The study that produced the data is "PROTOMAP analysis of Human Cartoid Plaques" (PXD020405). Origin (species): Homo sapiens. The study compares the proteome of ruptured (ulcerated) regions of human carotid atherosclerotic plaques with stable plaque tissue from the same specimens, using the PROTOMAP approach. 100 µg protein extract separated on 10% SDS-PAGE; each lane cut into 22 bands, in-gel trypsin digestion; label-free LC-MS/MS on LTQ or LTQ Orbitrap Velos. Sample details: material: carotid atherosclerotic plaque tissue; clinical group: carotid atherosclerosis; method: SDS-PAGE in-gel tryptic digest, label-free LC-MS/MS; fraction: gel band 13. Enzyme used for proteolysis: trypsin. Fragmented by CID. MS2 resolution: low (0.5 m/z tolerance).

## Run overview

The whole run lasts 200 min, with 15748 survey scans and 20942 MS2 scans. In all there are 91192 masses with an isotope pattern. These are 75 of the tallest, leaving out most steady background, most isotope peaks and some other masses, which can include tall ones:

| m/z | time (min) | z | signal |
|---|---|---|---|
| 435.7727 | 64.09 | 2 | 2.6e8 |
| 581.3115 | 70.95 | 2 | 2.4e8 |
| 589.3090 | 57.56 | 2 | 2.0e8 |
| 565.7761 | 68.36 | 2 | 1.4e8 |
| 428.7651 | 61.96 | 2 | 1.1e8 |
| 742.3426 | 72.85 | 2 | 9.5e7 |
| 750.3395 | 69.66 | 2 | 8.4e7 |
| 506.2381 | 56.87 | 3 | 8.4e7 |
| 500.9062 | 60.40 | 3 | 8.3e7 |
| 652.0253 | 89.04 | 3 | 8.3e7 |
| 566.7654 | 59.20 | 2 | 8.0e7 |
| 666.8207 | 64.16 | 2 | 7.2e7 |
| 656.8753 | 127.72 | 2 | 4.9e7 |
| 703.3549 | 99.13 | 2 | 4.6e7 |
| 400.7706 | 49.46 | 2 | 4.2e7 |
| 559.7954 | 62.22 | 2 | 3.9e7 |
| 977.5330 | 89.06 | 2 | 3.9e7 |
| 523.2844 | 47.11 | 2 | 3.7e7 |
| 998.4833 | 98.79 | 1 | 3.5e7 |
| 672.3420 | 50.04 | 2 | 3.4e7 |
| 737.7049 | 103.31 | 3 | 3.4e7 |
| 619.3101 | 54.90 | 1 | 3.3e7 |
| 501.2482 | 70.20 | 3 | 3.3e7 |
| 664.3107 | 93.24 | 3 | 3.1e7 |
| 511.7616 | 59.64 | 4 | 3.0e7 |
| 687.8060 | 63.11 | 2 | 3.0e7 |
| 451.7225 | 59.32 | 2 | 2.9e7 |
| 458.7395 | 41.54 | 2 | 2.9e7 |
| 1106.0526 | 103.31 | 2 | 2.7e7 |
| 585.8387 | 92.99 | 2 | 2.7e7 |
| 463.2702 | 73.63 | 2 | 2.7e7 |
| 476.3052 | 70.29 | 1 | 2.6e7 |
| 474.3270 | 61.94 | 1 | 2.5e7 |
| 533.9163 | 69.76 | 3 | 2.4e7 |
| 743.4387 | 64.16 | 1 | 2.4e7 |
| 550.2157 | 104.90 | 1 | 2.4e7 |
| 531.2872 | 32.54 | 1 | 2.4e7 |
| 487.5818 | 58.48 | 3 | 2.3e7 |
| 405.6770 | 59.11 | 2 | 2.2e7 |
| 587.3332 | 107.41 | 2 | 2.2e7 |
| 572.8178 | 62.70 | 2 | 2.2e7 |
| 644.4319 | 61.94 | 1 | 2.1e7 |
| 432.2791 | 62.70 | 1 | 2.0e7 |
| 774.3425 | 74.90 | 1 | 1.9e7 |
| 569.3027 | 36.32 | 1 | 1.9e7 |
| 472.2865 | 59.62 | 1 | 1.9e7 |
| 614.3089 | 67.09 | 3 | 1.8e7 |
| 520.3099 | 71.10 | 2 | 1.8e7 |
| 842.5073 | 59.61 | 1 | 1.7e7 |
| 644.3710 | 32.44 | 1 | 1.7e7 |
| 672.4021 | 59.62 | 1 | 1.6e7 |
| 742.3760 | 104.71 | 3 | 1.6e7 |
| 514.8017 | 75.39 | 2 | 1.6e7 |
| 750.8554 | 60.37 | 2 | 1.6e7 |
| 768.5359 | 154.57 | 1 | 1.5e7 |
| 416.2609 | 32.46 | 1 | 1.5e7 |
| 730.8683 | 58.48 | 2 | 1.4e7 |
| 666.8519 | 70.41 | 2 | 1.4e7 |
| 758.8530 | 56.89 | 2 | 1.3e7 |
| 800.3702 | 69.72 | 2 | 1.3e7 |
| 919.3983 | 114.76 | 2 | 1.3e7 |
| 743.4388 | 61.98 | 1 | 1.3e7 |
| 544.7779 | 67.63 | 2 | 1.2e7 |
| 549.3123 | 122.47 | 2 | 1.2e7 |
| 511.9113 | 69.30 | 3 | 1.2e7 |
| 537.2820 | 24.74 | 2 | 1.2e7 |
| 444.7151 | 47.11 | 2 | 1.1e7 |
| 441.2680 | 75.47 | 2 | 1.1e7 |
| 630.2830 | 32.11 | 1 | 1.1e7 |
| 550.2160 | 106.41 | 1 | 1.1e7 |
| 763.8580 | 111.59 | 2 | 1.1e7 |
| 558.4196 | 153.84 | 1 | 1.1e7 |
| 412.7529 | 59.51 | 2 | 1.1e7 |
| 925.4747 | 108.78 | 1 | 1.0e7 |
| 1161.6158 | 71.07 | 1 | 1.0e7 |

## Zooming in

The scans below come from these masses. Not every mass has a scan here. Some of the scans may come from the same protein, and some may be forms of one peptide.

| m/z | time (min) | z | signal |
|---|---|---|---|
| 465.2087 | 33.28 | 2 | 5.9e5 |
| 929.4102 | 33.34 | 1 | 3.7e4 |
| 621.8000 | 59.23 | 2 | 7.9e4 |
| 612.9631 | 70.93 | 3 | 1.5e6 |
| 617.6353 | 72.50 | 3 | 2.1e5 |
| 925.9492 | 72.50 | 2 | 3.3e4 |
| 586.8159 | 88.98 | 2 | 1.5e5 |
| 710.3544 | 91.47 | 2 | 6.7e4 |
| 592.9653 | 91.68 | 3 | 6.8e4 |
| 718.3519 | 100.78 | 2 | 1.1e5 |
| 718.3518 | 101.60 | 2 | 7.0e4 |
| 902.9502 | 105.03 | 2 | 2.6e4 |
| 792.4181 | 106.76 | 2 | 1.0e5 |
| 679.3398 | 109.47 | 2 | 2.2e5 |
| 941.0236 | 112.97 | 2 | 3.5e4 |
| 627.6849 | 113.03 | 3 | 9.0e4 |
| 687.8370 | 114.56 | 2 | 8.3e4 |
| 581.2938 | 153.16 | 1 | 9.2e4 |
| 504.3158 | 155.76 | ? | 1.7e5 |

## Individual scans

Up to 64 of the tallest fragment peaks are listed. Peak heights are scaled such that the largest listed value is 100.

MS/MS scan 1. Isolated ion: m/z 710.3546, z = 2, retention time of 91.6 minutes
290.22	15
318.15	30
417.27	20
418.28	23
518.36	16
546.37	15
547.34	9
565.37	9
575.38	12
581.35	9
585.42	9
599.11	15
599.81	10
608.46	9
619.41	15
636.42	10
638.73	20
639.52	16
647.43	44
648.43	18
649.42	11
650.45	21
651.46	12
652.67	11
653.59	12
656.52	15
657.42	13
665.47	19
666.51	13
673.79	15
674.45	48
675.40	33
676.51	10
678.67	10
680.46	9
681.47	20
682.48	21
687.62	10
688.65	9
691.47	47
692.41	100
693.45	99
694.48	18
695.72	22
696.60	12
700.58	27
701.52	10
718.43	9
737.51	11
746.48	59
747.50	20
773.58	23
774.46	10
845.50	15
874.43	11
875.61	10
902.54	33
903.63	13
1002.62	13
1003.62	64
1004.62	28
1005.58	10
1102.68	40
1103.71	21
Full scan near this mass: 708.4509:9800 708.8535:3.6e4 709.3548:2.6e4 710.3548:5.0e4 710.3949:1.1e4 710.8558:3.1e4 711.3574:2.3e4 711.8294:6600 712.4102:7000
Proposed peptide: MWVTGVVTQGAS[Formyl]R
Confidence in the match: fairly high, 85%
Other candidates: anything else (very low, 15%)
Explained peaks:
290.22	15	y2+ or a2+
318.15	30	b2+
417.27	20	b3+
418.28	23	y4+
518.36	16	b4+
546.37	15	y5+
547.34	9	n/a
565.37	9	n/a
575.38	12	b5+
581.35	9	n/a
585.42	9	n/a
599.11	15	n/a
599.81	10	n/a
608.46	9	n/a
619.41	15	n/a
636.42	10	n/a
638.73	20	n/a
639.52	16	n/a
647.43	44	y6+
648.43	18	y6+ isotope
649.42	11	n/a
650.45	21	n/a
651.46	12	n/a
652.67	11	n/a
653.59	12	n/a
656.52	15	n/a
657.42	13	n/a
665.47	19	n/a
666.51	13	n/a
673.79	15	n/a
674.45	48	b6+
675.40	33	n/a
676.51	10	n/a
678.67	10	n/a
680.46	9	n/a
681.47	20	n/a
682.48	21	n/a
687.62	10	n/a
688.65	9	n/a
691.47	47	n/a
692.41	100	n/a
693.45	99	n/a
694.48	18	n/a
695.72	22	n/a
696.60	12	n/a
700.58	27	n/a
701.52	10	n/a
718.43	9	n/a
737.51	11	n/a
746.48	59	y7+
747.50	20	y7+ isotope
773.58	23	b7+
774.46	10	b7+ isotope
845.50	15	y8+
874.43	11	n/a
875.61	10	n/a
902.54	33	y9+
903.63	13	y9+ isotope
1002.62	13	b9+
1003.62	64	y10+
1004.62	28	y10+ isotope
1005.58	10	n/a
1102.68	40	y11+
1103.71	21	y11+ isotope

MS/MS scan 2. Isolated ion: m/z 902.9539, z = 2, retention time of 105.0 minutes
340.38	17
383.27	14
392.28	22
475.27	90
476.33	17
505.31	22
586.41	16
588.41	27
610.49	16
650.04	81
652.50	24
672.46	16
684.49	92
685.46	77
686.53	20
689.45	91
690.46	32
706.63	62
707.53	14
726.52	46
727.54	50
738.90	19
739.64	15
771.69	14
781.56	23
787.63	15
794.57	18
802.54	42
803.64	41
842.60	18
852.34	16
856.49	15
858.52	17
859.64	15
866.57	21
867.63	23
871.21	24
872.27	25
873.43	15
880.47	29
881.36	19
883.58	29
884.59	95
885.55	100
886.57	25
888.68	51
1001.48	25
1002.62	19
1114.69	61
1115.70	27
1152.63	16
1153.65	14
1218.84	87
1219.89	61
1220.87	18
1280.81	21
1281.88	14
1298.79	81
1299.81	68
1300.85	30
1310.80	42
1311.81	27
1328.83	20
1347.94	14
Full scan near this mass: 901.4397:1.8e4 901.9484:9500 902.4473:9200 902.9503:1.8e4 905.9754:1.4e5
Proposed peptide: TPEEEPLN[Deamidated]LEGLVAHR
Confidence in the match: low, 60%
Other candidates: anything else (low, 40%)
Explained peaks:
340.38	17	n/a
383.27	14	y3+
392.28	22	n/a
475.27	90	n/a
476.33	17	n/a
505.31	22	y9++
586.41	16	b5+
588.41	27	n/a
610.49	16	y11++
650.04	81	n/a
652.50	24	y6+
672.46	16	n/a
684.49	92	n/a
685.46	77	n/a
686.53	20	n/a
689.45	91	n/a
690.46	32	n/a
706.63	62	n/a
707.53	14	n/a
726.52	46	n/a
727.54	50	n/a
738.90	19	n/a
739.64	15	y13++
771.69	14	n/a
781.56	23	y7+
787.63	15	n/a
794.57	18	n/a
802.54	42	n/a
803.64	41	n/a
842.60	18	n/a
852.34	16	y15++
856.49	15	n/a
858.52	17	n/a
859.64	15	n/a
866.57	21	n/a
867.63	23	n/a
871.21	24	n/a
872.27	25	n/a
873.43	15	n/a
880.47	29	n/a
881.36	19	n/a
883.58	29	n/a
884.59	95	n/a
885.55	100	n/a
886.57	25	n/a
888.68	51	n/a
1001.48	25	n/a
1002.62	19	n/a
1114.69	61	n/a
1115.70	27	n/a
1152.63	16	n/a
1153.65	14	n/a
1218.84	87	n/a
1219.89	61	n/a
1220.87	18	n/a
1280.81	21	n/a
1281.88	14	n/a
1298.79	81	n/a
1299.81	68	n/a
1300.85	30	n/a
1310.80	42	n/a
1311.81	27	n/a
1328.83	20	n/a
1347.94	14	n/a

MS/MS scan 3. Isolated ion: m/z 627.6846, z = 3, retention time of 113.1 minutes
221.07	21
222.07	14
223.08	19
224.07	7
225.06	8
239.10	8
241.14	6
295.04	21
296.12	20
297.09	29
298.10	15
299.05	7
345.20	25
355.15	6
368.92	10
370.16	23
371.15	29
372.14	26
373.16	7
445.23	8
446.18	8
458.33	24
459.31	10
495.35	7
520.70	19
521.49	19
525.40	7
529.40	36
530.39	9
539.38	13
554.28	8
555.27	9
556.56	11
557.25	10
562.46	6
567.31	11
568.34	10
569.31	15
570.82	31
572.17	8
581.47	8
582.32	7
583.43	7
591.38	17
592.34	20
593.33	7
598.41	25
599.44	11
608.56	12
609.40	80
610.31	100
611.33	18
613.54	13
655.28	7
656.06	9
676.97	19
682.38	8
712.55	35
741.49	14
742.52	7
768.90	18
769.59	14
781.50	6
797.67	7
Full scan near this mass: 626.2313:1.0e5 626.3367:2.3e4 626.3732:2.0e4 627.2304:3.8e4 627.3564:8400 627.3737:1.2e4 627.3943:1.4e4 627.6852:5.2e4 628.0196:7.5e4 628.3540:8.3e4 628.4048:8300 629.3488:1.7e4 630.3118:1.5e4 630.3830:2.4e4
Proposed peptide: LSENGAPEKDVLVAIGLR
Confidence in the match: fairly high, 90%
Explained peaks:
221.07	21	n/a
222.07	14	n/a
223.08	19	n/a
224.07	7	n/a
225.06	8	n/a
239.10	8	n/a
241.14	6	n/a
295.04	21	n/a
296.12	20	n/a
297.09	29	n/a
298.10	15	n/a
299.05	7	n/a
345.20	25	y3+
355.15	6	n/a
368.92	10	n/a
370.16	23	n/a
371.15	29	n/a
372.14	26	n/a
373.16	7	n/a
445.23	8	n/a
446.18	8	n/a
458.33	24	y4+
459.31	10	y4+ isotope
495.35	7	n/a
520.70	19	n/a
521.49	19	b10++
525.40	7	n/a
529.40	36	y5+
530.39	9	y5+ isotope
539.38	13	n/a
554.28	8	b6-H2O+
555.27	9	b6-NH3+ or y16-H2O+++
556.56	11	n/a
557.25	10	n/a
562.46	6	n/a
567.31	11	n/a
568.34	10	n/a
569.31	15	n/a
570.82	31	b11++
572.17	8	b6+
581.47	8	n/a
582.32	7	n/a
583.43	7	n/a
591.38	17	n/a
592.34	20	n/a
593.33	7	n/a
598.41	25	n/a
599.44	11	n/a
608.56	12	n/a
609.40	80	n/a
610.31	100	y6-H2O+
611.33	18	y6-H2O+ isotope
613.54	13	n/a
655.28	7	n/a
656.06	9	n/a
676.97	19	b13++
682.38	8	n/a
712.55	35	b14++
741.49	14	y7+
742.52	7	y7+ isotope
768.90	18	b15++
769.59	14	n/a
781.50	6	n/a
797.67	7	b16++

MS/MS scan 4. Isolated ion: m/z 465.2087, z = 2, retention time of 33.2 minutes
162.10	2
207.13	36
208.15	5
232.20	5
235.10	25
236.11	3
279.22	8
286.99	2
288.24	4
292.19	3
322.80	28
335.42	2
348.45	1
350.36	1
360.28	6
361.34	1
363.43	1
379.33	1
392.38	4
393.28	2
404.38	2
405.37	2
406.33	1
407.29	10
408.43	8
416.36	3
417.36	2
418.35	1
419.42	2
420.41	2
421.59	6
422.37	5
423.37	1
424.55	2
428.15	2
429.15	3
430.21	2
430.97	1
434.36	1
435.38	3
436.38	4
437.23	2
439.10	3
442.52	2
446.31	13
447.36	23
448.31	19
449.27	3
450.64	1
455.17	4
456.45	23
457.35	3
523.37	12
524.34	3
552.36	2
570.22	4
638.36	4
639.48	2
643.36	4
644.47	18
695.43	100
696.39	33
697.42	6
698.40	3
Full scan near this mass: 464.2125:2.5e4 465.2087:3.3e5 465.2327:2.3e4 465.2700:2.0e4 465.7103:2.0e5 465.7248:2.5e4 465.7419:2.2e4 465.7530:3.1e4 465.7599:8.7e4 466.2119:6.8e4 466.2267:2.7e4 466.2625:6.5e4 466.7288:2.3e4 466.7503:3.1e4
Proposed peptide: SFGDYQGR
Confidence in the match: high, 99%
Explained peaks:
162.10	2	n/a
207.13	36	a2+
208.15	5	n/a
232.20	5	y2+
235.10	25	b2+
236.11	3	n/a
279.22	8	n/a
286.99	2	n/a
288.24	4	n/a
292.19	3	b3+
322.80	28	n/a
335.42	2	n/a
348.45	1	n/a
350.36	1	n/a
360.28	6	y3+
361.34	1	y3+ isotope
363.43	1	n/a
379.33	1	n/a
392.38	4	n/a
393.28	2	n/a
404.38	2	n/a
405.37	2	n/a
406.33	1	n/a
407.29	10	b4+
408.43	8	n/a
416.36	3	n/a
417.36	2	n/a
418.35	1	n/a
419.42	2	n/a
420.41	2	n/a
421.59	6	n/a
422.37	5	n/a
423.37	1	n/a
424.55	2	n/a
428.15	2	n/a
429.15	3	n/a
430.21	2	n/a
430.97	1	n/a
434.36	1	n/a
435.38	3	n/a
436.38	4	n/a
437.23	2	n/a
439.10	3	n/a
442.52	2	n/a
446.31	13	n/a
447.36	23	n/a
448.31	19	n/a
449.27	3	n/a
450.64	1	n/a
455.17	4	n/a
456.45	23	prec-H2O++
457.35	3	n/a
523.37	12	y4+
524.34	3	y4+ isotope
552.36	2	n/a
570.22	4	b5+
638.36	4	y5+
639.48	2	y5+ isotope
643.36	4	n/a
644.47	18	n/a
695.43	100	y6+
696.39	33	y6+ isotope
697.42	6	n/a
698.40	3	n/a

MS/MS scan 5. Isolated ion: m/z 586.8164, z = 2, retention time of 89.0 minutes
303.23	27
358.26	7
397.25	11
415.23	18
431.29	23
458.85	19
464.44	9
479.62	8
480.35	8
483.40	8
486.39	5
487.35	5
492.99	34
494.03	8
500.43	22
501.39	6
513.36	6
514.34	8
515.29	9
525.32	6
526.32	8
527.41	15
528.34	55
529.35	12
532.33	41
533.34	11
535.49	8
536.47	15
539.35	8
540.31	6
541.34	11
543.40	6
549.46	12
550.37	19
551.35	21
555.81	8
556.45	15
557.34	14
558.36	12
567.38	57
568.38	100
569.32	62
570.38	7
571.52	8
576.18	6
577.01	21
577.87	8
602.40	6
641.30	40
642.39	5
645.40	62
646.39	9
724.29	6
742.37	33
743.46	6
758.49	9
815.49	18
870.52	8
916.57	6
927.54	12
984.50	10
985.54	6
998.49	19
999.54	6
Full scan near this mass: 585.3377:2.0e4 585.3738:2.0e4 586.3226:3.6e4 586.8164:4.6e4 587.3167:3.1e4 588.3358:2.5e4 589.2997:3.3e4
Proposed peptide: [Formyl]-EVTGIITQGAR
Confidence in the match: fairly high, 90%
Explained peaks:
303.23	27	y3+
358.26	7	b3+
397.25	11	b4-H2O+
415.23	18	b4+
431.29	23	y4+
458.85	19	y9++
464.44	9	n/a
479.62	8	n/a
480.35	8	n/a
483.40	8	n/a
486.39	5	n/a
487.35	5	n/a
492.99	34	n/a
494.03	8	n/a
500.43	22	n/a
501.39	6	n/a
513.36	6	n/a
514.34	8	y5-H2O+
515.29	9	y5-NH3+
525.32	6	n/a
526.32	8	n/a
527.41	15	n/a
528.34	55	b5+
529.35	12	b5+ isotope
532.33	41	y5+
533.34	11	y5+ isotope
535.49	8	n/a
536.47	15	n/a
539.35	8	n/a
540.31	6	n/a
541.34	11	n/a
543.40	6	n/a
549.46	12	n/a
550.37	19	n/a
551.35	21	n/a
555.81	8	n/a
556.45	15	n/a
557.34	14	n/a
558.36	12	n/a
567.38	57	n/a
568.38	100	n/a
569.32	62	n/a
570.38	7	n/a
571.52	8	n/a
576.18	6	n/a
577.01	21	n/a
577.87	8	n/a
602.40	6	n/a
641.30	40	b6+
642.39	5	b6+ isotope
645.40	62	y6+
646.39	9	y6+ isotope
724.29	6	n/a
742.37	33	b7+
743.46	6	b7+ isotope
758.49	9	y7+
815.49	18	y8+
870.52	8	b8+
916.57	6	y9+
927.54	12	b9+
984.50	10	n/a
985.54	6	n/a
998.49	19	b10+
999.54	6	b10+ isotope

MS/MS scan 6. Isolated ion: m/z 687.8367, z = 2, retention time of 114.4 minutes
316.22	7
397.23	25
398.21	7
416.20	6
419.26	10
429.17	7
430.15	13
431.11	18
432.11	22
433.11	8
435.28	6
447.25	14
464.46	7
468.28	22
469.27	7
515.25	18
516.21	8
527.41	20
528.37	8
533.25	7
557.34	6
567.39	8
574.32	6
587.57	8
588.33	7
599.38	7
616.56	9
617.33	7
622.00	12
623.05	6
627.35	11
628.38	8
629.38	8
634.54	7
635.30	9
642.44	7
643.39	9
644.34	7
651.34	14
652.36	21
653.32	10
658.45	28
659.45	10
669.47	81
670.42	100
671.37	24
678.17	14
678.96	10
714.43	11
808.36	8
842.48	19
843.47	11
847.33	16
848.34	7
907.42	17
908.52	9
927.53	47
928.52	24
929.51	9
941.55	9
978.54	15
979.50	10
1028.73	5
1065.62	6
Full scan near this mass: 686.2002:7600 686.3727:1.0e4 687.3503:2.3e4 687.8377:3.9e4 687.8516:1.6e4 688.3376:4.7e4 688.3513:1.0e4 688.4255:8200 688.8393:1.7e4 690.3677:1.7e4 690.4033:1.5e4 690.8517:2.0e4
Proposed peptide: [Formyl]-NFGSVQFVASYK
Confidence in the match: low, 45%
Other candidates: NFGS[Formyl]VQFVASYK (low, 40%)
Too few site-determining ions to place the modification firmly.
Explained peaks under the best match:
316.22	7	n/a
397.23	25	y3+
398.21	7	y3+ isotope
416.20	6	b4-H2O+
419.26	10	n/a
429.17	7	n/a
430.15	13	n/a
431.11	18	n/a
432.11	22	n/a
433.11	8	n/a
435.28	6	n/a
447.25	14	n/a
464.46	7	n/a
468.28	22	y4+
469.27	7	y4+ isotope
515.25	18	b5-H2O+
516.21	8	n/a
527.41	20	n/a
528.37	8	n/a
533.25	7	b5+
557.34	6	n/a
567.39	8	y5+
574.32	6	n/a
587.57	8	n/a
588.33	7	n/a
599.38	7	n/a
616.56	9	n/a
617.33	7	n/a
622.00	12	n/a
623.05	6	n/a
627.35	11	n/a
628.38	8	n/a
629.38	8	n/a
634.54	7	n/a
635.30	9	n/a
642.44	7	n/a
643.39	9	b6-H2O+
644.34	7	n/a
651.34	14	n/a
652.36	21	n/a
653.32	10	n/a
658.45	28	n/a
659.45	10	n/a
669.47	81	n/a
670.42	100	n/a
671.37	24	n/a
678.17	14	n/a
678.96	10	n/a
714.43	11	y6+
808.36	8	b7+
842.48	19	y7+
843.47	11	y7+ isotope
847.33	16	n/a
848.34	7	n/a
907.42	17	b8+
908.52	9	b8+ isotope
927.53	47	n/a
928.52	24	n/a
929.51	9	n/a
941.55	9	y8+
978.54	15	b9+
979.50	10	b9+ isotope
1028.73	5	n/a
1065.62	6	b10+

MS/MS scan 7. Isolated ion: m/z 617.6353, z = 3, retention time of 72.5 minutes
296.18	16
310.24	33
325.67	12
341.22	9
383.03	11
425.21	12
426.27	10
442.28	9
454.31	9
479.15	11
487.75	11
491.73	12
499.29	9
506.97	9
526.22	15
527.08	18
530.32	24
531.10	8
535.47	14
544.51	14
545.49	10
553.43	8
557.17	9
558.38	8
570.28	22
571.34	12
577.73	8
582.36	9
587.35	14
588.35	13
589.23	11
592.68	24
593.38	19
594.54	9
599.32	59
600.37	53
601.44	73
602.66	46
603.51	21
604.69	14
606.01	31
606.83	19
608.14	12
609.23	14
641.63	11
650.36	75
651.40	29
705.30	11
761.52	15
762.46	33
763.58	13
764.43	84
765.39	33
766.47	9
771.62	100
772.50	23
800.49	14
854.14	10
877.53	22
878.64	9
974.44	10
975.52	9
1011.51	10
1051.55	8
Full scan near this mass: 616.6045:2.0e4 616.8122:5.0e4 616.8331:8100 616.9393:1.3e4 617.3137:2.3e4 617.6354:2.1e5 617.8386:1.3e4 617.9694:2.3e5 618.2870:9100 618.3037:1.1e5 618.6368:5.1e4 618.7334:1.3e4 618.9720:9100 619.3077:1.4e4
Proposed peptide: AKELGATEC[Propionamide]INPQDYK
Confidence in the match: fairly high, 90%
Explained peaks:
296.18	16	n/a
310.24	33	y2+
325.67	12	n/a
341.22	9	n/a
383.03	11	n/a
425.21	12	y3+
426.27	10	n/a
442.28	9	b4+
454.31	9	n/a
479.15	11	n/a
487.75	11	b9++
491.73	12	n/a
499.29	9	b5+
506.97	9	n/a
526.22	15	y8++
527.08	18	n/a
530.32	24	n/a
531.10	8	n/a
535.47	14	n/a
544.51	14	b10++
545.49	10	n/a
553.43	8	y4+ or b6-NH3+
557.17	9	n/a
558.38	8	n/a
570.28	22	b6+
571.34	12	n/a
577.73	8	n/a
582.36	9	n/a
587.35	14	n/a
588.35	13	n/a
589.23	11	n/a
592.68	24	n/a
593.38	19	n/a
594.54	9	n/a
599.32	59	n/a
600.37	53	n/a
601.44	73	b11++
602.66	46	n/a
603.51	21	n/a
604.69	14	n/a
606.01	31	n/a
606.83	19	n/a
608.14	12	n/a
609.23	14	n/a
641.63	11	n/a
650.36	75	y5+
651.40	29	y5+ isotope
705.30	11	n/a
761.52	15	n/a
762.46	33	n/a
763.58	13	n/a
764.43	84	y6+
765.39	33	y6+ isotope
766.47	9	n/a
771.62	100	b14++
772.50	23	n/a
800.49	14	b8+
854.14	10	n/a
877.53	22	y7+
878.64	9	y7+ isotope
974.44	10	b9+
975.52	9	n/a
1011.51	10	n/a
1051.55	8	y8+

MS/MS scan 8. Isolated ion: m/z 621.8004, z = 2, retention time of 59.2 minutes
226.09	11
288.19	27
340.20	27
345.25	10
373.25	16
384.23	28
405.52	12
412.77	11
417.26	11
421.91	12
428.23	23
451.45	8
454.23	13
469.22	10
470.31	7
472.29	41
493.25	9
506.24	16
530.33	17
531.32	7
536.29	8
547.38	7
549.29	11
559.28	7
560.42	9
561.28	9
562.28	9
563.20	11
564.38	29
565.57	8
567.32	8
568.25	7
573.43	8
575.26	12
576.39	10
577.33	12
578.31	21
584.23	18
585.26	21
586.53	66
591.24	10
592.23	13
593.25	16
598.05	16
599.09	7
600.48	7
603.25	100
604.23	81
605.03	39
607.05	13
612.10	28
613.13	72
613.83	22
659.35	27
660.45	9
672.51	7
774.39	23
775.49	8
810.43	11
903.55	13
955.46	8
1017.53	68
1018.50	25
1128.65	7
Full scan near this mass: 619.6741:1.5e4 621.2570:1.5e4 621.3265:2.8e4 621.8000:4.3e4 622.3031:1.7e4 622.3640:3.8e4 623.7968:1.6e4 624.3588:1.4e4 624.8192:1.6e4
Proposed peptide: PQNEDELELR
Confidence in the match: high, 99%
Explained peaks:
226.09	11	b2+
288.19	27	y2+
340.20	27	b3+
345.25	10	n/a
373.25	16	n/a
384.23	28	n/a
405.52	12	n/a
412.77	11	n/a
417.26	11	y3+
421.91	12	n/a
428.23	23	n/a
451.45	8	n/a
454.23	13	n/a
469.22	10	b4+
470.31	7	n/a
472.29	41	n/a
493.25	9	n/a
506.24	16	n/a
530.33	17	y4+
531.32	7	y4+ isotope
536.29	8	n/a
547.38	7	n/a
549.29	11	n/a
559.28	7	n/a
560.42	9	n/a
561.28	9	n/a
562.28	9	n/a
563.20	11	n/a
564.38	29	n/a
565.57	8	n/a
567.32	8	n/a
568.25	7	n/a
573.43	8	y9++
575.26	12	n/a
576.39	10	n/a
577.33	12	n/a
578.31	21	n/a
584.23	18	b5+
585.26	21	n/a
586.53	66	n/a
591.24	10	n/a
592.23	13	n/a
593.25	16	n/a
598.05	16	n/a
599.09	7	n/a
600.48	7	n/a
603.25	100	n/a
604.23	81	n/a
605.03	39	n/a
607.05	13	n/a
612.10	28	n/a
613.13	72	prec-H2O++
613.83	22	n/a
659.35	27	y5+
660.45	9	y5+ isotope
672.51	7	n/a
774.39	23	y6+
775.49	8	y6+ isotope
810.43	11	n/a
903.55	13	y7+
955.46	8	b8+
1017.53	68	y8+
1018.50	25	y8+ isotope
1128.65	7	y9-NH3+

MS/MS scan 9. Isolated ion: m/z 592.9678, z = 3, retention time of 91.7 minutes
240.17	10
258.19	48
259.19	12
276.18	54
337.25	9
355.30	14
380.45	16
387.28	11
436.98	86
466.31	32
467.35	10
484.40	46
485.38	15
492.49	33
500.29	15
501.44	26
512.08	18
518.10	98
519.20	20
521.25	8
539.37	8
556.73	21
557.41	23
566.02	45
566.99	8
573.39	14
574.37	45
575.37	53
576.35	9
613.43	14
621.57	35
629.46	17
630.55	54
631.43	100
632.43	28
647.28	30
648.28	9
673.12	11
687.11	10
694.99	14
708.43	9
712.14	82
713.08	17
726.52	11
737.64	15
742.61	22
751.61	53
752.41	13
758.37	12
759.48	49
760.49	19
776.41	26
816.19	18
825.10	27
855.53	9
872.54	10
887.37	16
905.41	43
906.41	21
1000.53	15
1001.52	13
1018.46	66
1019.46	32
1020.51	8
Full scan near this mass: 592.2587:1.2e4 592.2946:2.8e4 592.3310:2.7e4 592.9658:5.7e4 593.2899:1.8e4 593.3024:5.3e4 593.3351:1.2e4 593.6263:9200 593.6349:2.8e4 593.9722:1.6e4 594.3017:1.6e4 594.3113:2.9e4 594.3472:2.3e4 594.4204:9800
Proposed peptide: RMIDLMEQLEKQDK
Confidence in the match: fairly high, 85%
Other candidates: anything else (very low, 15%)
Explained peaks:
240.17	10	n/a
258.19	48	n/a
259.19	12	n/a
276.18	54	n/a
337.25	9	n/a
355.30	14	n/a
380.45	16	n/a
387.28	11	n/a
436.98	86	n/a
466.31	32	n/a
467.35	10	n/a
484.40	46	n/a
485.38	15	n/a
492.49	33	n/a
500.29	15	n/a
501.44	26	n/a
512.08	18	n/a
518.10	98	y4+
519.20	20	y4+ isotope
521.25	8	n/a
539.37	8	n/a
556.73	21	n/a
557.41	23	n/a
566.02	45	b9++
566.99	8	n/a
573.39	14	n/a
574.37	45	n/a
575.37	53	n/a
576.35	9	n/a
613.43	14	n/a
621.57	35	n/a
629.46	17	b5+ or y5-H2O+
630.55	54	b10++
631.43	100	y10++
632.43	28	n/a
647.28	30	y5+
648.28	9	y5+ isotope
673.12	11	n/a
687.11	10	n/a
694.99	14	n/a
708.43	9	n/a
712.14	82	n/a
713.08	17	n/a
726.52	11	n/a
737.64	15	n/a
742.61	22	n/a
751.61	53	n/a
752.41	13	n/a
758.37	12	b12++
759.48	49	n/a
760.49	19	n/a
776.41	26	n/a
816.19	18	b13++
825.10	27	n/a
855.53	9	n/a
872.54	10	n/a
887.37	16	n/a
905.41	43	n/a
906.41	21	n/a
1000.53	15	n/a
1001.52	13	n/a
1018.46	66	n/a
1019.46	32	n/a
1020.51	8	n/a

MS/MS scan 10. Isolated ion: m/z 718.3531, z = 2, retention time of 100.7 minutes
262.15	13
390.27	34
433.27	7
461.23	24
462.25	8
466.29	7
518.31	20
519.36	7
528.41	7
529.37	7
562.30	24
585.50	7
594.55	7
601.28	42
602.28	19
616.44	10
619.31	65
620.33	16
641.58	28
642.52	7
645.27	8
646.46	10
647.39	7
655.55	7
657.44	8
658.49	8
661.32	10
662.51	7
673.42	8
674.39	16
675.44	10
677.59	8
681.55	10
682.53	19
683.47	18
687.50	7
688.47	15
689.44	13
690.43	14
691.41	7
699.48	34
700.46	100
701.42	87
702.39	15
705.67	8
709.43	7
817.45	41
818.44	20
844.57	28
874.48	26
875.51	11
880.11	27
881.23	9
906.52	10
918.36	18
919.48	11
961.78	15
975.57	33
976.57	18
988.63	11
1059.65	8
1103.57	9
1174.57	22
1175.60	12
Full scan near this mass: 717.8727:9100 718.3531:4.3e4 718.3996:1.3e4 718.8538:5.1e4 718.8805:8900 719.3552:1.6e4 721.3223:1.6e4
Proposed peptide: [Formyl]-M[Oxidation]WVTGVVTQGASR
Confidence in the match: fairly high, 90%
Explained peaks:
262.15	13	y2+
390.27	34	y4+
433.27	7	a3+
461.23	24	b3+
462.25	8	b3+ isotope
466.29	7	n/a
518.31	20	y5+
519.36	7	y5+ isotope
528.41	7	n/a
529.37	7	n/a
562.30	24	b4+
585.50	7	n/a
594.55	7	n/a
601.28	42	b5-H2O+
602.28	19	n/a
616.44	10	n/a
619.31	65	y6+ or b5+
620.33	16	n/a
641.58	28	n/a
642.52	7	n/a
645.27	8	n/a
646.46	10	n/a
647.39	7	n/a
655.55	7	n/a
657.44	8	n/a
658.49	8	n/a
661.32	10	n/a
662.51	7	n/a
673.42	8	n/a
674.39	16	n/a
675.44	10	n/a
677.59	8	n/a
681.55	10	n/a
682.53	19	n/a
683.47	18	n/a
687.50	7	n/a
688.47	15	n/a
689.44	13	n/a
690.43	14	n/a
691.41	7	n/a
699.48	34	n/a
700.46	100	y7-H2O+ or b6-H2O+
701.42	87	n/a
702.39	15	n/a
705.67	8	n/a
709.43	7	prec-H2O++
817.45	41	y8+
818.44	20	y8+ isotope
844.57	28	n/a
874.48	26	y9+
875.51	11	y9+ isotope
880.11	27	n/a
881.23	9	n/a
906.52	10	n/a
918.36	18	b8+
919.48	11	b8+ isotope
961.78	15	n/a
975.57	33	y10+
976.57	18	y10+ isotope
988.63	11	n/a
1059.65	8	n/a
1103.57	9	b10+
1174.57	22	b11+
1175.60	12	b11+ isotope

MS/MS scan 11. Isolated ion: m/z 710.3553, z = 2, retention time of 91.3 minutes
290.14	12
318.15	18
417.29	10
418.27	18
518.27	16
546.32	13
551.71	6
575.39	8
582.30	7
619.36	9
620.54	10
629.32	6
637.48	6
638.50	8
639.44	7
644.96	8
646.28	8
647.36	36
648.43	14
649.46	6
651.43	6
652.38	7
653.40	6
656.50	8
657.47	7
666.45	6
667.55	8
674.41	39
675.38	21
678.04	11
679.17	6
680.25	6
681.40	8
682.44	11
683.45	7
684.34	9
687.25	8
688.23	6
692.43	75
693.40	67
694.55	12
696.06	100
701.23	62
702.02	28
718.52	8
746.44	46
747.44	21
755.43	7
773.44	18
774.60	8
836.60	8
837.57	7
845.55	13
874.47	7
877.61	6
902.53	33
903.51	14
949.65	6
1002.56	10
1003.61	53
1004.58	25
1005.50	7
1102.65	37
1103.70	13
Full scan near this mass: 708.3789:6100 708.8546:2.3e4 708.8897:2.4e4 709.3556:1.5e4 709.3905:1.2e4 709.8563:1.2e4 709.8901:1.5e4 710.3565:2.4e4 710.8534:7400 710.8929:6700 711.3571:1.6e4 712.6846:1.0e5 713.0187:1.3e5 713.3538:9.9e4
Same precursor as scan 1 and at about the same time. Recurring here: scan 1's y4+, y5+, y6+, y7+, y8+, y9+, y10+ and y11+.
Proposed peptide: MWVTGVVTQGAS[Formyl]R
Confidence in the match: fairly high, 85%
Other candidates: anything else (very low, 15%)
Explained peaks:
290.14	12	y2+ or a2+
318.15	18	b2+
417.29	10	b3+
418.27	18	y4+
518.27	16	b4+
546.32	13	y5+
551.71	6	n/a
575.39	8	b5+
582.30	7	n/a
619.36	9	n/a
620.54	10	n/a
629.32	6	y6-H2O+
637.48	6	n/a
638.50	8	n/a
639.44	7	n/a
644.96	8	y12++
646.28	8	n/a
647.36	36	y6+
648.43	14	y6+ isotope
649.46	6	n/a
651.43	6	n/a
652.38	7	n/a
653.40	6	n/a
656.50	8	n/a
657.47	7	n/a
666.45	6	n/a
667.55	8	n/a
674.41	39	b6+
675.38	21	b6+ isotope
678.04	11	n/a
679.17	6	n/a
680.25	6	n/a
681.40	8	n/a
682.44	11	n/a
683.45	7	n/a
684.34	9	n/a
687.25	8	n/a
688.23	6	n/a
692.43	75	n/a
693.40	67	n/a
694.55	12	n/a
696.06	100	n/a
701.23	62	prec-H2O++
702.02	28	n/a
718.52	8	n/a
746.44	46	y7+
747.44	21	y7+ isotope
755.43	7	b7-H2O+
773.44	18	b7+
774.60	8	b7+ isotope
836.60	8	n/a
837.57	7	n/a
845.55	13	y8+
874.47	7	b8+
877.61	6	n/a
902.53	33	y9+
903.51	14	y9+ isotope
949.65	6	n/a
1002.56	10	b9+
1003.61	53	y10+
1004.58	25	y10+ isotope
1005.50	7	n/a
1102.65	37	y11+
1103.70	13	y11+ isotope

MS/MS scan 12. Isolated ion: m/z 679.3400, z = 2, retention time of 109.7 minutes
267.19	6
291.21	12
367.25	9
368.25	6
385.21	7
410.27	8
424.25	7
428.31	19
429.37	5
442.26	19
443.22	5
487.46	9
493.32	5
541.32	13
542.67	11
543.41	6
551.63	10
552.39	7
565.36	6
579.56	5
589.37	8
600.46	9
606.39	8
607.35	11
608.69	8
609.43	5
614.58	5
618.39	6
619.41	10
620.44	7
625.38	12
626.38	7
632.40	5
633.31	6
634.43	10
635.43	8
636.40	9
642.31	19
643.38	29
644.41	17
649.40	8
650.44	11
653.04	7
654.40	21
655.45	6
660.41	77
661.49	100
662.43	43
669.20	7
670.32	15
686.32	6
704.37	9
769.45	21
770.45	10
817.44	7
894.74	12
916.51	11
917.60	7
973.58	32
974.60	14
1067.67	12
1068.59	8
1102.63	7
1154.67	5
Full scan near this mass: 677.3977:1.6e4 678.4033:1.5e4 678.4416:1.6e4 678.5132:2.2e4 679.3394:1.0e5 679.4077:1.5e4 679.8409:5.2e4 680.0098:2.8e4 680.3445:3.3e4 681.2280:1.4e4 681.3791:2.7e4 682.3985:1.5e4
Proposed peptide: [Formyl]-INEGFDLLHSGK
Confidence in the match: fairly high, 90%
Explained peaks:
267.19	6	n/a
291.21	12	y3+
367.25	9	b3-H2O+
368.25	6	n/a
385.21	7	b3+
410.27	8	y4-H2O+
424.25	7	b4-H2O+
428.31	19	y4+
429.37	5	y4+ isotope
442.26	19	b4+
443.22	5	b4+ isotope
487.46	9	y9++
493.32	5	n/a
541.32	13	y5+
542.67	11	n/a
543.41	6	n/a
551.63	10	n/a
552.39	7	n/a
565.36	6	n/a
579.56	5	n/a
589.37	8	b5+
600.46	9	n/a
606.39	8	b11++
607.35	11	n/a
608.69	8	n/a
609.43	5	n/a
614.58	5	n/a
618.39	6	n/a
619.41	10	n/a
620.44	7	n/a
625.38	12	n/a
626.38	7	n/a
632.40	5	n/a
633.31	6	n/a
634.43	10	n/a
635.43	8	n/a
636.40	9	y6-H2O+
642.31	19	n/a
643.38	29	n/a
644.41	17	n/a
649.40	8	n/a
650.44	11	n/a
653.04	7	n/a
654.40	21	y6+
655.45	6	y6+ isotope
660.41	77	n/a
661.49	100	n/a
662.43	43	n/a
669.20	7	n/a
670.32	15	prec-H2O++
686.32	6	b6-H2O+
704.37	9	b6+
769.45	21	y7+
770.45	10	y7+ isotope
817.44	7	b7+
894.74	12	n/a
916.51	11	y8+
917.60	7	y8+ isotope
973.58	32	y9+
974.60	14	y9+ isotope
1067.67	12	b9+
1068.59	8	b9+ isotope
1102.63	7	y10+
1154.67	5	b10+

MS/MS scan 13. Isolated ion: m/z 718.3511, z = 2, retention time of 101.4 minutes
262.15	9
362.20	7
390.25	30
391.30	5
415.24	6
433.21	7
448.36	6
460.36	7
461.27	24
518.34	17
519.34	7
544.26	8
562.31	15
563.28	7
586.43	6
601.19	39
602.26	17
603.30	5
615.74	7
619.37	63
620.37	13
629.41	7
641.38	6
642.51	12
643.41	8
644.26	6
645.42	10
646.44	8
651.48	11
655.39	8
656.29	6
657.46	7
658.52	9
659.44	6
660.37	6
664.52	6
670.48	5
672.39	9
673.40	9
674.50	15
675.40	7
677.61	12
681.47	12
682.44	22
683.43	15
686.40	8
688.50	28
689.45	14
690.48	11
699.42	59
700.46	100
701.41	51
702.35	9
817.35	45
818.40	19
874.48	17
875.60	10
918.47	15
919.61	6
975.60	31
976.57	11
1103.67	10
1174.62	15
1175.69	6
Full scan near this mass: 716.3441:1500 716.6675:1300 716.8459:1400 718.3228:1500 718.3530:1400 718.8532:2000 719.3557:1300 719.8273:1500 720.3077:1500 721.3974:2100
The same precursor as scan 10. Recurring here: that scan's b8+, b10+, b11+, y2+, y4+, y5+, y9+ and y10+.
Proposed peptide: [Formyl]-M[Oxidation]WVTGVVTQGASR
Confidence in the match: fairly high, 90%
Explained peaks:
262.15	9	y2+
362.20	7	b2+
390.25	30	y4+
391.30	5	y4+ isotope
415.24	6	n/a
433.21	7	a3+
448.36	6	n/a
460.36	7	n/a
461.27	24	b3+
518.34	17	y5+
519.34	7	y5+ isotope
544.26	8	b4-H2O+
562.31	15	b4+
563.28	7	b4+ isotope
586.43	6	n/a
601.19	39	b5-H2O+
602.26	17	b5-H2O+ isotope
603.30	5	n/a
615.74	7	n/a
619.37	63	y6+
620.37	13	y6+ isotope
629.41	7	n/a
641.38	6	n/a
642.51	12	n/a
643.41	8	n/a
644.26	6	n/a
645.42	10	n/a
646.44	8	n/a
651.48	11	n/a
655.39	8	n/a
656.29	6	n/a
657.46	7	n/a
658.52	9	n/a
659.44	6	n/a
660.37	6	n/a
664.52	6	n/a
670.48	5	n/a
672.39	9	n/a
673.40	9	n/a
674.50	15	n/a
675.40	7	n/a
677.61	12	n/a
681.47	12	n/a
682.44	22	n/a
683.43	15	n/a
686.40	8	n/a
688.50	28	n/a
689.45	14	n/a
690.48	11	n/a
699.42	59	n/a
700.46	100	b6-H2O+ or y7-H2O+
701.41	51	n/a
702.35	9	n/a
817.35	45	b7+ or y8+
818.40	19	n/a
874.48	17	y9+
875.60	10	y9+ isotope
918.47	15	b8+
919.61	6	b8+ isotope
975.60	31	y10+
976.57	11	y10+ isotope
1103.67	10	b10+
1174.62	15	b11+
1175.69	6	b11+ isotope

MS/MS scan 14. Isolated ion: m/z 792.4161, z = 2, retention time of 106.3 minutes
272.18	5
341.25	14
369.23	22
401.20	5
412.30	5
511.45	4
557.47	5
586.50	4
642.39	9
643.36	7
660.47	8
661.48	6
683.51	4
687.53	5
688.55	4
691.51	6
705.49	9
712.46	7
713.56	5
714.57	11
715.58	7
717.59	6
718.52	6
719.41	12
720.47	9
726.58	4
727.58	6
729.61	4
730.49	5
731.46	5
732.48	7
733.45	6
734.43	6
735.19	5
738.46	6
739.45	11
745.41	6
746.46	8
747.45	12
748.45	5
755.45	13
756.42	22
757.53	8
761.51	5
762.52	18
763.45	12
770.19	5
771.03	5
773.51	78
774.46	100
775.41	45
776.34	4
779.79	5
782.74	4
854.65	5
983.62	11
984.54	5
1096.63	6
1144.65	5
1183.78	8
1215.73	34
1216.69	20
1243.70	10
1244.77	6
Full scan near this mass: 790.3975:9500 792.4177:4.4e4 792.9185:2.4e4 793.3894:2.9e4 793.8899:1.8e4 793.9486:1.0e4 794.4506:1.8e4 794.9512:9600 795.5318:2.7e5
Proposed peptide: [Formyl]-KPFSIEDVEVAPPK
Confidence in the match: very low, 20%
Other candidates: K[Formyl]PFSIEDVEVAPPK (very low, 15%); anything else (medium, 65%)
Too few site-determining ions to place the modification firmly.
Explained peaks under the best match:
272.18	5	n/a
341.25	14	y3+
369.23	22	n/a
401.20	5	b3+
412.30	5	y4+
511.45	4	y5+
557.47	5	n/a
586.50	4	n/a
642.39	9	n/a
643.36	7	n/a
660.47	8	n/a
661.48	6	n/a
683.51	4	n/a
687.53	5	n/a
688.55	4	n/a
691.51	6	n/a
705.49	9	y13-H2O++
712.46	7	b6-H2O+
713.56	5	n/a
714.57	11	y13++
715.58	7	n/a
717.59	6	n/a
718.52	6	n/a
719.41	12	b13++
720.47	9	n/a
726.58	4	n/a
727.58	6	n/a
729.61	4	n/a
730.49	5	b6+
731.46	5	n/a
732.48	7	n/a
733.45	6	n/a
734.43	6	n/a
735.19	5	n/a
738.46	6	n/a
739.45	11	y7+
745.41	6	n/a
746.46	8	n/a
747.45	12	n/a
748.45	5	n/a
755.45	13	n/a
756.42	22	n/a
757.53	8	n/a
761.51	5	n/a
762.52	18	n/a
763.45	12	n/a
770.19	5	n/a
771.03	5	n/a
773.51	78	n/a
774.46	100	n/a
775.41	45	n/a
776.34	4	n/a
779.79	5	n/a
782.74	4	n/a
854.65	5	y8+
983.62	11	y9+
984.54	5	y9+ isotope
1096.63	6	y10+
1144.65	5	a10+
1183.78	8	y11+
1215.73	34	a11+
1216.69	20	n/a
1243.70	10	b11+
1244.77	6	b11+ isotope

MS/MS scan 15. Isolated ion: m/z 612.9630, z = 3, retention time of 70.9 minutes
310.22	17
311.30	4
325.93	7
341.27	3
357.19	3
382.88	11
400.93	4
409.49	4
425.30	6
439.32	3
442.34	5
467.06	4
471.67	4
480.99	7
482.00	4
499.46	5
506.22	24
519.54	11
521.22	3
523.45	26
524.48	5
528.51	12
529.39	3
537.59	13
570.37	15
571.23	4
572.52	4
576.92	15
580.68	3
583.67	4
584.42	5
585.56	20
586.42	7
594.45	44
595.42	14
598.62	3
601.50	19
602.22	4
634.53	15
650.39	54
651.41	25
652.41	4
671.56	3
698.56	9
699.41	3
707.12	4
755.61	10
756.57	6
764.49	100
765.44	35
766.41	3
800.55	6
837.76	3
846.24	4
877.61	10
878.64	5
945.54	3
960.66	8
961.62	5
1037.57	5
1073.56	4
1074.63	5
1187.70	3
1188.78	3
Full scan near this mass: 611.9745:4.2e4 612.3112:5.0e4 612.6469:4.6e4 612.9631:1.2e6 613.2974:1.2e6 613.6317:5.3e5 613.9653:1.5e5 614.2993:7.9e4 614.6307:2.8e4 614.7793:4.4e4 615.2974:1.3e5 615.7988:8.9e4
Compared with scan 7, this peptide measures about 14.02 Da lighter. The peaks in common include scan 7's b4+, b5+, b6+, b8+, y2+, y5+, y6+ and y7+. Moved by the same mass, divided by the ion's charge: that scan's b9+ to 960.66, b9++ to 480.99, b10++ to 537.59, b11++ to 594.45, y8+ to 1037.57.
Proposed peptide: AKELGATEC[Carbamidomethyl]INPQDYK
Confidence in the match: high, 99%
Explained peaks:
310.22	17	y2+
311.30	4	n/a
325.93	7	n/a
341.27	3	n/a
357.19	3	n/a
382.88	11	y6++
400.93	4	b8++
409.49	4	n/a
425.30	6	n/a
439.32	3	y7++
442.34	5	b4+
467.06	4	n/a
471.67	4	n/a
480.99	7	b9++
482.00	4	n/a
499.46	5	b5+
506.22	24	n/a
519.54	11	y8++
521.22	3	n/a
523.45	26	n/a
524.48	5	n/a
528.51	12	b10-H2O++
529.39	3	n/a
537.59	13	b10++
570.37	15	b6+
571.23	4	b6+ isotope
572.52	4	n/a
576.92	15	n/a
580.68	3	n/a
583.67	4	n/a
584.42	5	n/a
585.56	20	b11-H2O++
586.42	7	n/a
594.45	44	b11++
595.42	14	n/a
598.62	3	n/a
601.50	19	n/a
602.22	4	n/a
634.53	15	y10++
650.39	54	y5+
651.41	25	y5+ isotope
652.41	4	n/a
671.56	3	b7+
698.56	9	y12++
699.41	3	n/a
707.12	4	b13++
755.61	10	n/a
756.57	6	n/a
764.49	100	y6+
765.44	35	y6+ isotope
766.41	3	n/a
800.55	6	b8+
837.76	3	n/a
846.24	4	n/a
877.61	10	y7+
878.64	5	y7+ isotope
945.54	3	n/a
960.66	8	b9+
961.62	5	b9+ isotope
1037.57	5	y8+
1073.56	4	b10+
1074.63	5	n/a
1187.70	3	b11+
1188.78	3	b11+ isotope

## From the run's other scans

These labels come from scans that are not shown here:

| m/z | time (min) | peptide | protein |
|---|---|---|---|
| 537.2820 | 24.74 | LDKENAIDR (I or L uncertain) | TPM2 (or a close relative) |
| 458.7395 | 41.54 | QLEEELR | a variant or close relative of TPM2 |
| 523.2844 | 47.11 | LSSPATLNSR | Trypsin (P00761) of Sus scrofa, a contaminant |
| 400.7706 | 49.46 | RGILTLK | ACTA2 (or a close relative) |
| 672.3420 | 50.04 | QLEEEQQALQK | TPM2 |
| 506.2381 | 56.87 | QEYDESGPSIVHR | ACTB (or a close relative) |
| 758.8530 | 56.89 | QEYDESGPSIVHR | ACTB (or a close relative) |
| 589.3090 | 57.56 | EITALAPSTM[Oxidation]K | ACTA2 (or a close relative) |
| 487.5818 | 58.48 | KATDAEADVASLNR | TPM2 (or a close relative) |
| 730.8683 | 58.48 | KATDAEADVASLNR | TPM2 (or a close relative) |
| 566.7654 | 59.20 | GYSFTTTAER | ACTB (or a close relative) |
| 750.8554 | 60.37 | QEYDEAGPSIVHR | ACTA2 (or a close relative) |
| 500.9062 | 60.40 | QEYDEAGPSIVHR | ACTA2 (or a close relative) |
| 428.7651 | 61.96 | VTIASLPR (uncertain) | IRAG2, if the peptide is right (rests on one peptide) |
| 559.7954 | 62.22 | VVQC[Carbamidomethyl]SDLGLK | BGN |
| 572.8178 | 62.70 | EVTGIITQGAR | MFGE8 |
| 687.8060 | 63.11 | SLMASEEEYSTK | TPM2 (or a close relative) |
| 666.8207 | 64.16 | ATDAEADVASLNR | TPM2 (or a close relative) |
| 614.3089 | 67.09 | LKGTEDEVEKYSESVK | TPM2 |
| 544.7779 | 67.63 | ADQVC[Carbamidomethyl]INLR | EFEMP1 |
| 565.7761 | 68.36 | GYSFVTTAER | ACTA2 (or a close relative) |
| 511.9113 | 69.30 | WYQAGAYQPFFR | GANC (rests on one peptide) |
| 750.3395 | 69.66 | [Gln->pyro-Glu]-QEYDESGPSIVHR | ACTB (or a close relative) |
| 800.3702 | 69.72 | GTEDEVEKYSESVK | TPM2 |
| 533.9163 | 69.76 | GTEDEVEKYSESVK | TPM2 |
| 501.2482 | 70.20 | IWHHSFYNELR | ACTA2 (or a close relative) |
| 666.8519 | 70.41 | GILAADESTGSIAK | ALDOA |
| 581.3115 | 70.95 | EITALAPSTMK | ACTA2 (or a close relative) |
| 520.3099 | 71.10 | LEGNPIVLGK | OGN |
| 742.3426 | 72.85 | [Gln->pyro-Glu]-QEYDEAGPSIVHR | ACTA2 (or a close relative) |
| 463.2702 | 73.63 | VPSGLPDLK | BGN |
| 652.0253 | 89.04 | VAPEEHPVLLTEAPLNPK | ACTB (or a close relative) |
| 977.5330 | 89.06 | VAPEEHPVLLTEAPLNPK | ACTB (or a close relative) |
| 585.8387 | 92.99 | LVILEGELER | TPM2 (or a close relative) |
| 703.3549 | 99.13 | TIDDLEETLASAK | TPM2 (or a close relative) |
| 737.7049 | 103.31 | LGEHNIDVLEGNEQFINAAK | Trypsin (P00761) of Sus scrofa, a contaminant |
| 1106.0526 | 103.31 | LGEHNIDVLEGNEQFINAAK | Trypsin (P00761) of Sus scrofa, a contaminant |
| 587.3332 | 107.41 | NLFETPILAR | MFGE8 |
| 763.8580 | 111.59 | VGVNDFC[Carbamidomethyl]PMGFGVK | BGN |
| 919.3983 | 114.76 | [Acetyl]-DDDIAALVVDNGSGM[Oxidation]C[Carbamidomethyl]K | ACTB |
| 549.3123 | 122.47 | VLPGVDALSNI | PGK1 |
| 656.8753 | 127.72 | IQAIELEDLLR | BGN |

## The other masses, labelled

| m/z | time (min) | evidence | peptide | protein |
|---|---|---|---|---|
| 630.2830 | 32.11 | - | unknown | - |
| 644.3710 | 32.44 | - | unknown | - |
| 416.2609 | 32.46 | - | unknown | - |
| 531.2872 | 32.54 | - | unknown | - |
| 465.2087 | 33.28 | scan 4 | SFGDYQGR | HAPLN3 |
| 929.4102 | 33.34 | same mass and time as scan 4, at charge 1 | SFGDYQGR | HAPLN3 |
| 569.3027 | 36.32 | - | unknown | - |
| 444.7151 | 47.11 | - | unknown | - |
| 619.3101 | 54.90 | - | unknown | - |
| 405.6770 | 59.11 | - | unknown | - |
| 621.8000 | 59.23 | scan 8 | PQNEDELELR | SORBS3 |
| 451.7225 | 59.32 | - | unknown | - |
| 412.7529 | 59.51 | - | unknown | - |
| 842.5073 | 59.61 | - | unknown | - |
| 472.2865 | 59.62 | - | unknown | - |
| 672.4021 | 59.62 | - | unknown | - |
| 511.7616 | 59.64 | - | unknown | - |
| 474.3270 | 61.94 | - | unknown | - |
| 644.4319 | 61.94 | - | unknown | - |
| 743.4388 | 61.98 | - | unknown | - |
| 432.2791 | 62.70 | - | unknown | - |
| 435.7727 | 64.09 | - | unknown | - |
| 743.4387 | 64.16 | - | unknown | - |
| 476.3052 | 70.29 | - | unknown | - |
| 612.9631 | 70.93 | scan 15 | AKELGATEC[Carbamidomethyl]INPQDYK | ADH1B (or a close relative) |
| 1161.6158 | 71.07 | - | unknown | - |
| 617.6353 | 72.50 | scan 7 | AKELGATEC[Propionamide]INPQDYK | ADH1B (or a close relative) |
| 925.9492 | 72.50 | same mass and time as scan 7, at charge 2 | AKELGATEC[Propionamide]INPQDYK | ADH1B (or a close relative) |
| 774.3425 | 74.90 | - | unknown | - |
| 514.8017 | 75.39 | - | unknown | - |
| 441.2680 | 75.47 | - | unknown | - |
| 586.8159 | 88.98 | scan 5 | [Formyl]-EVTGIITQGAR | MFGE8 |
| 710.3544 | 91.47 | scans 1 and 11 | MWVTGVVTQGAS[Formyl]R | MFGE8 |
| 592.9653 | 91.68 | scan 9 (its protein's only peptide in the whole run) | RMIDLMEQLEKQDK | MYO5A (rests on one peptide) |
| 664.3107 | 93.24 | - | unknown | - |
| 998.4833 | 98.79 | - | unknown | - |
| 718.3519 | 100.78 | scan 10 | [Formyl]-M[Oxidation]WVTGVVTQGASR | MFGE8 |
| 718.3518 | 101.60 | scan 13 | [Formyl]-M[Oxidation]WVTGVVTQGASR | MFGE8 |
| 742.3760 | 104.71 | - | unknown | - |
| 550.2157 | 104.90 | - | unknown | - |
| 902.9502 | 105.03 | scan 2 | TPEEEPLN[Deamidated]LEGLVAHR (uncertain) | TNS1, if the peptide is right |
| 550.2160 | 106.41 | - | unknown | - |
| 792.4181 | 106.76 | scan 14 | [Formyl]-KPFSIEDVEVAPPK (only a guess) | ADH1B, if the peptide is right |
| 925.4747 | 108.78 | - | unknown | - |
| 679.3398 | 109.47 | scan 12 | [Formyl]-INEGFDLLHSGK | ADH1B (or a close relative) |
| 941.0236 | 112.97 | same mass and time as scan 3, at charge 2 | LSENGAPEKDVLVAIGLR | HAPLN3 |
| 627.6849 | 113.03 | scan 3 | LSENGAPEKDVLVAIGLR | HAPLN3 |
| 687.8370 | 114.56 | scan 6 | [Formyl]-NFGSVQFVASYK (site uncertain) | MFGE8 |
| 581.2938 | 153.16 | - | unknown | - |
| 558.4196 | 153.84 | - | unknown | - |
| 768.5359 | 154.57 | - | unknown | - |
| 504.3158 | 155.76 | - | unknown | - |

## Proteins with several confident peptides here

- Scans 1, 5, 6, 10, 11 and 13: 3 peptides of Lactadherin (MFGE8, Q08431). These scans cover residues 136-148 and 298-320 of its 387 residues.
- Scans 3 and 4: 2 peptides of Hyaluronan and proteoglycan link protein 3 (HAPLN3, Q96S86). These scans cover residues 91-108 and 111-118 of its 360 residues.
- Scans 7, 12 and 15: 2 peptides of All-trans-retinol dehydrogenase [NAD(+)] ADH1B (ADH1B, P00325). These scans cover residues 233-248 and 356-367 of its 375 residues. Each could also come from a close relative. Scan 14 may belong here too.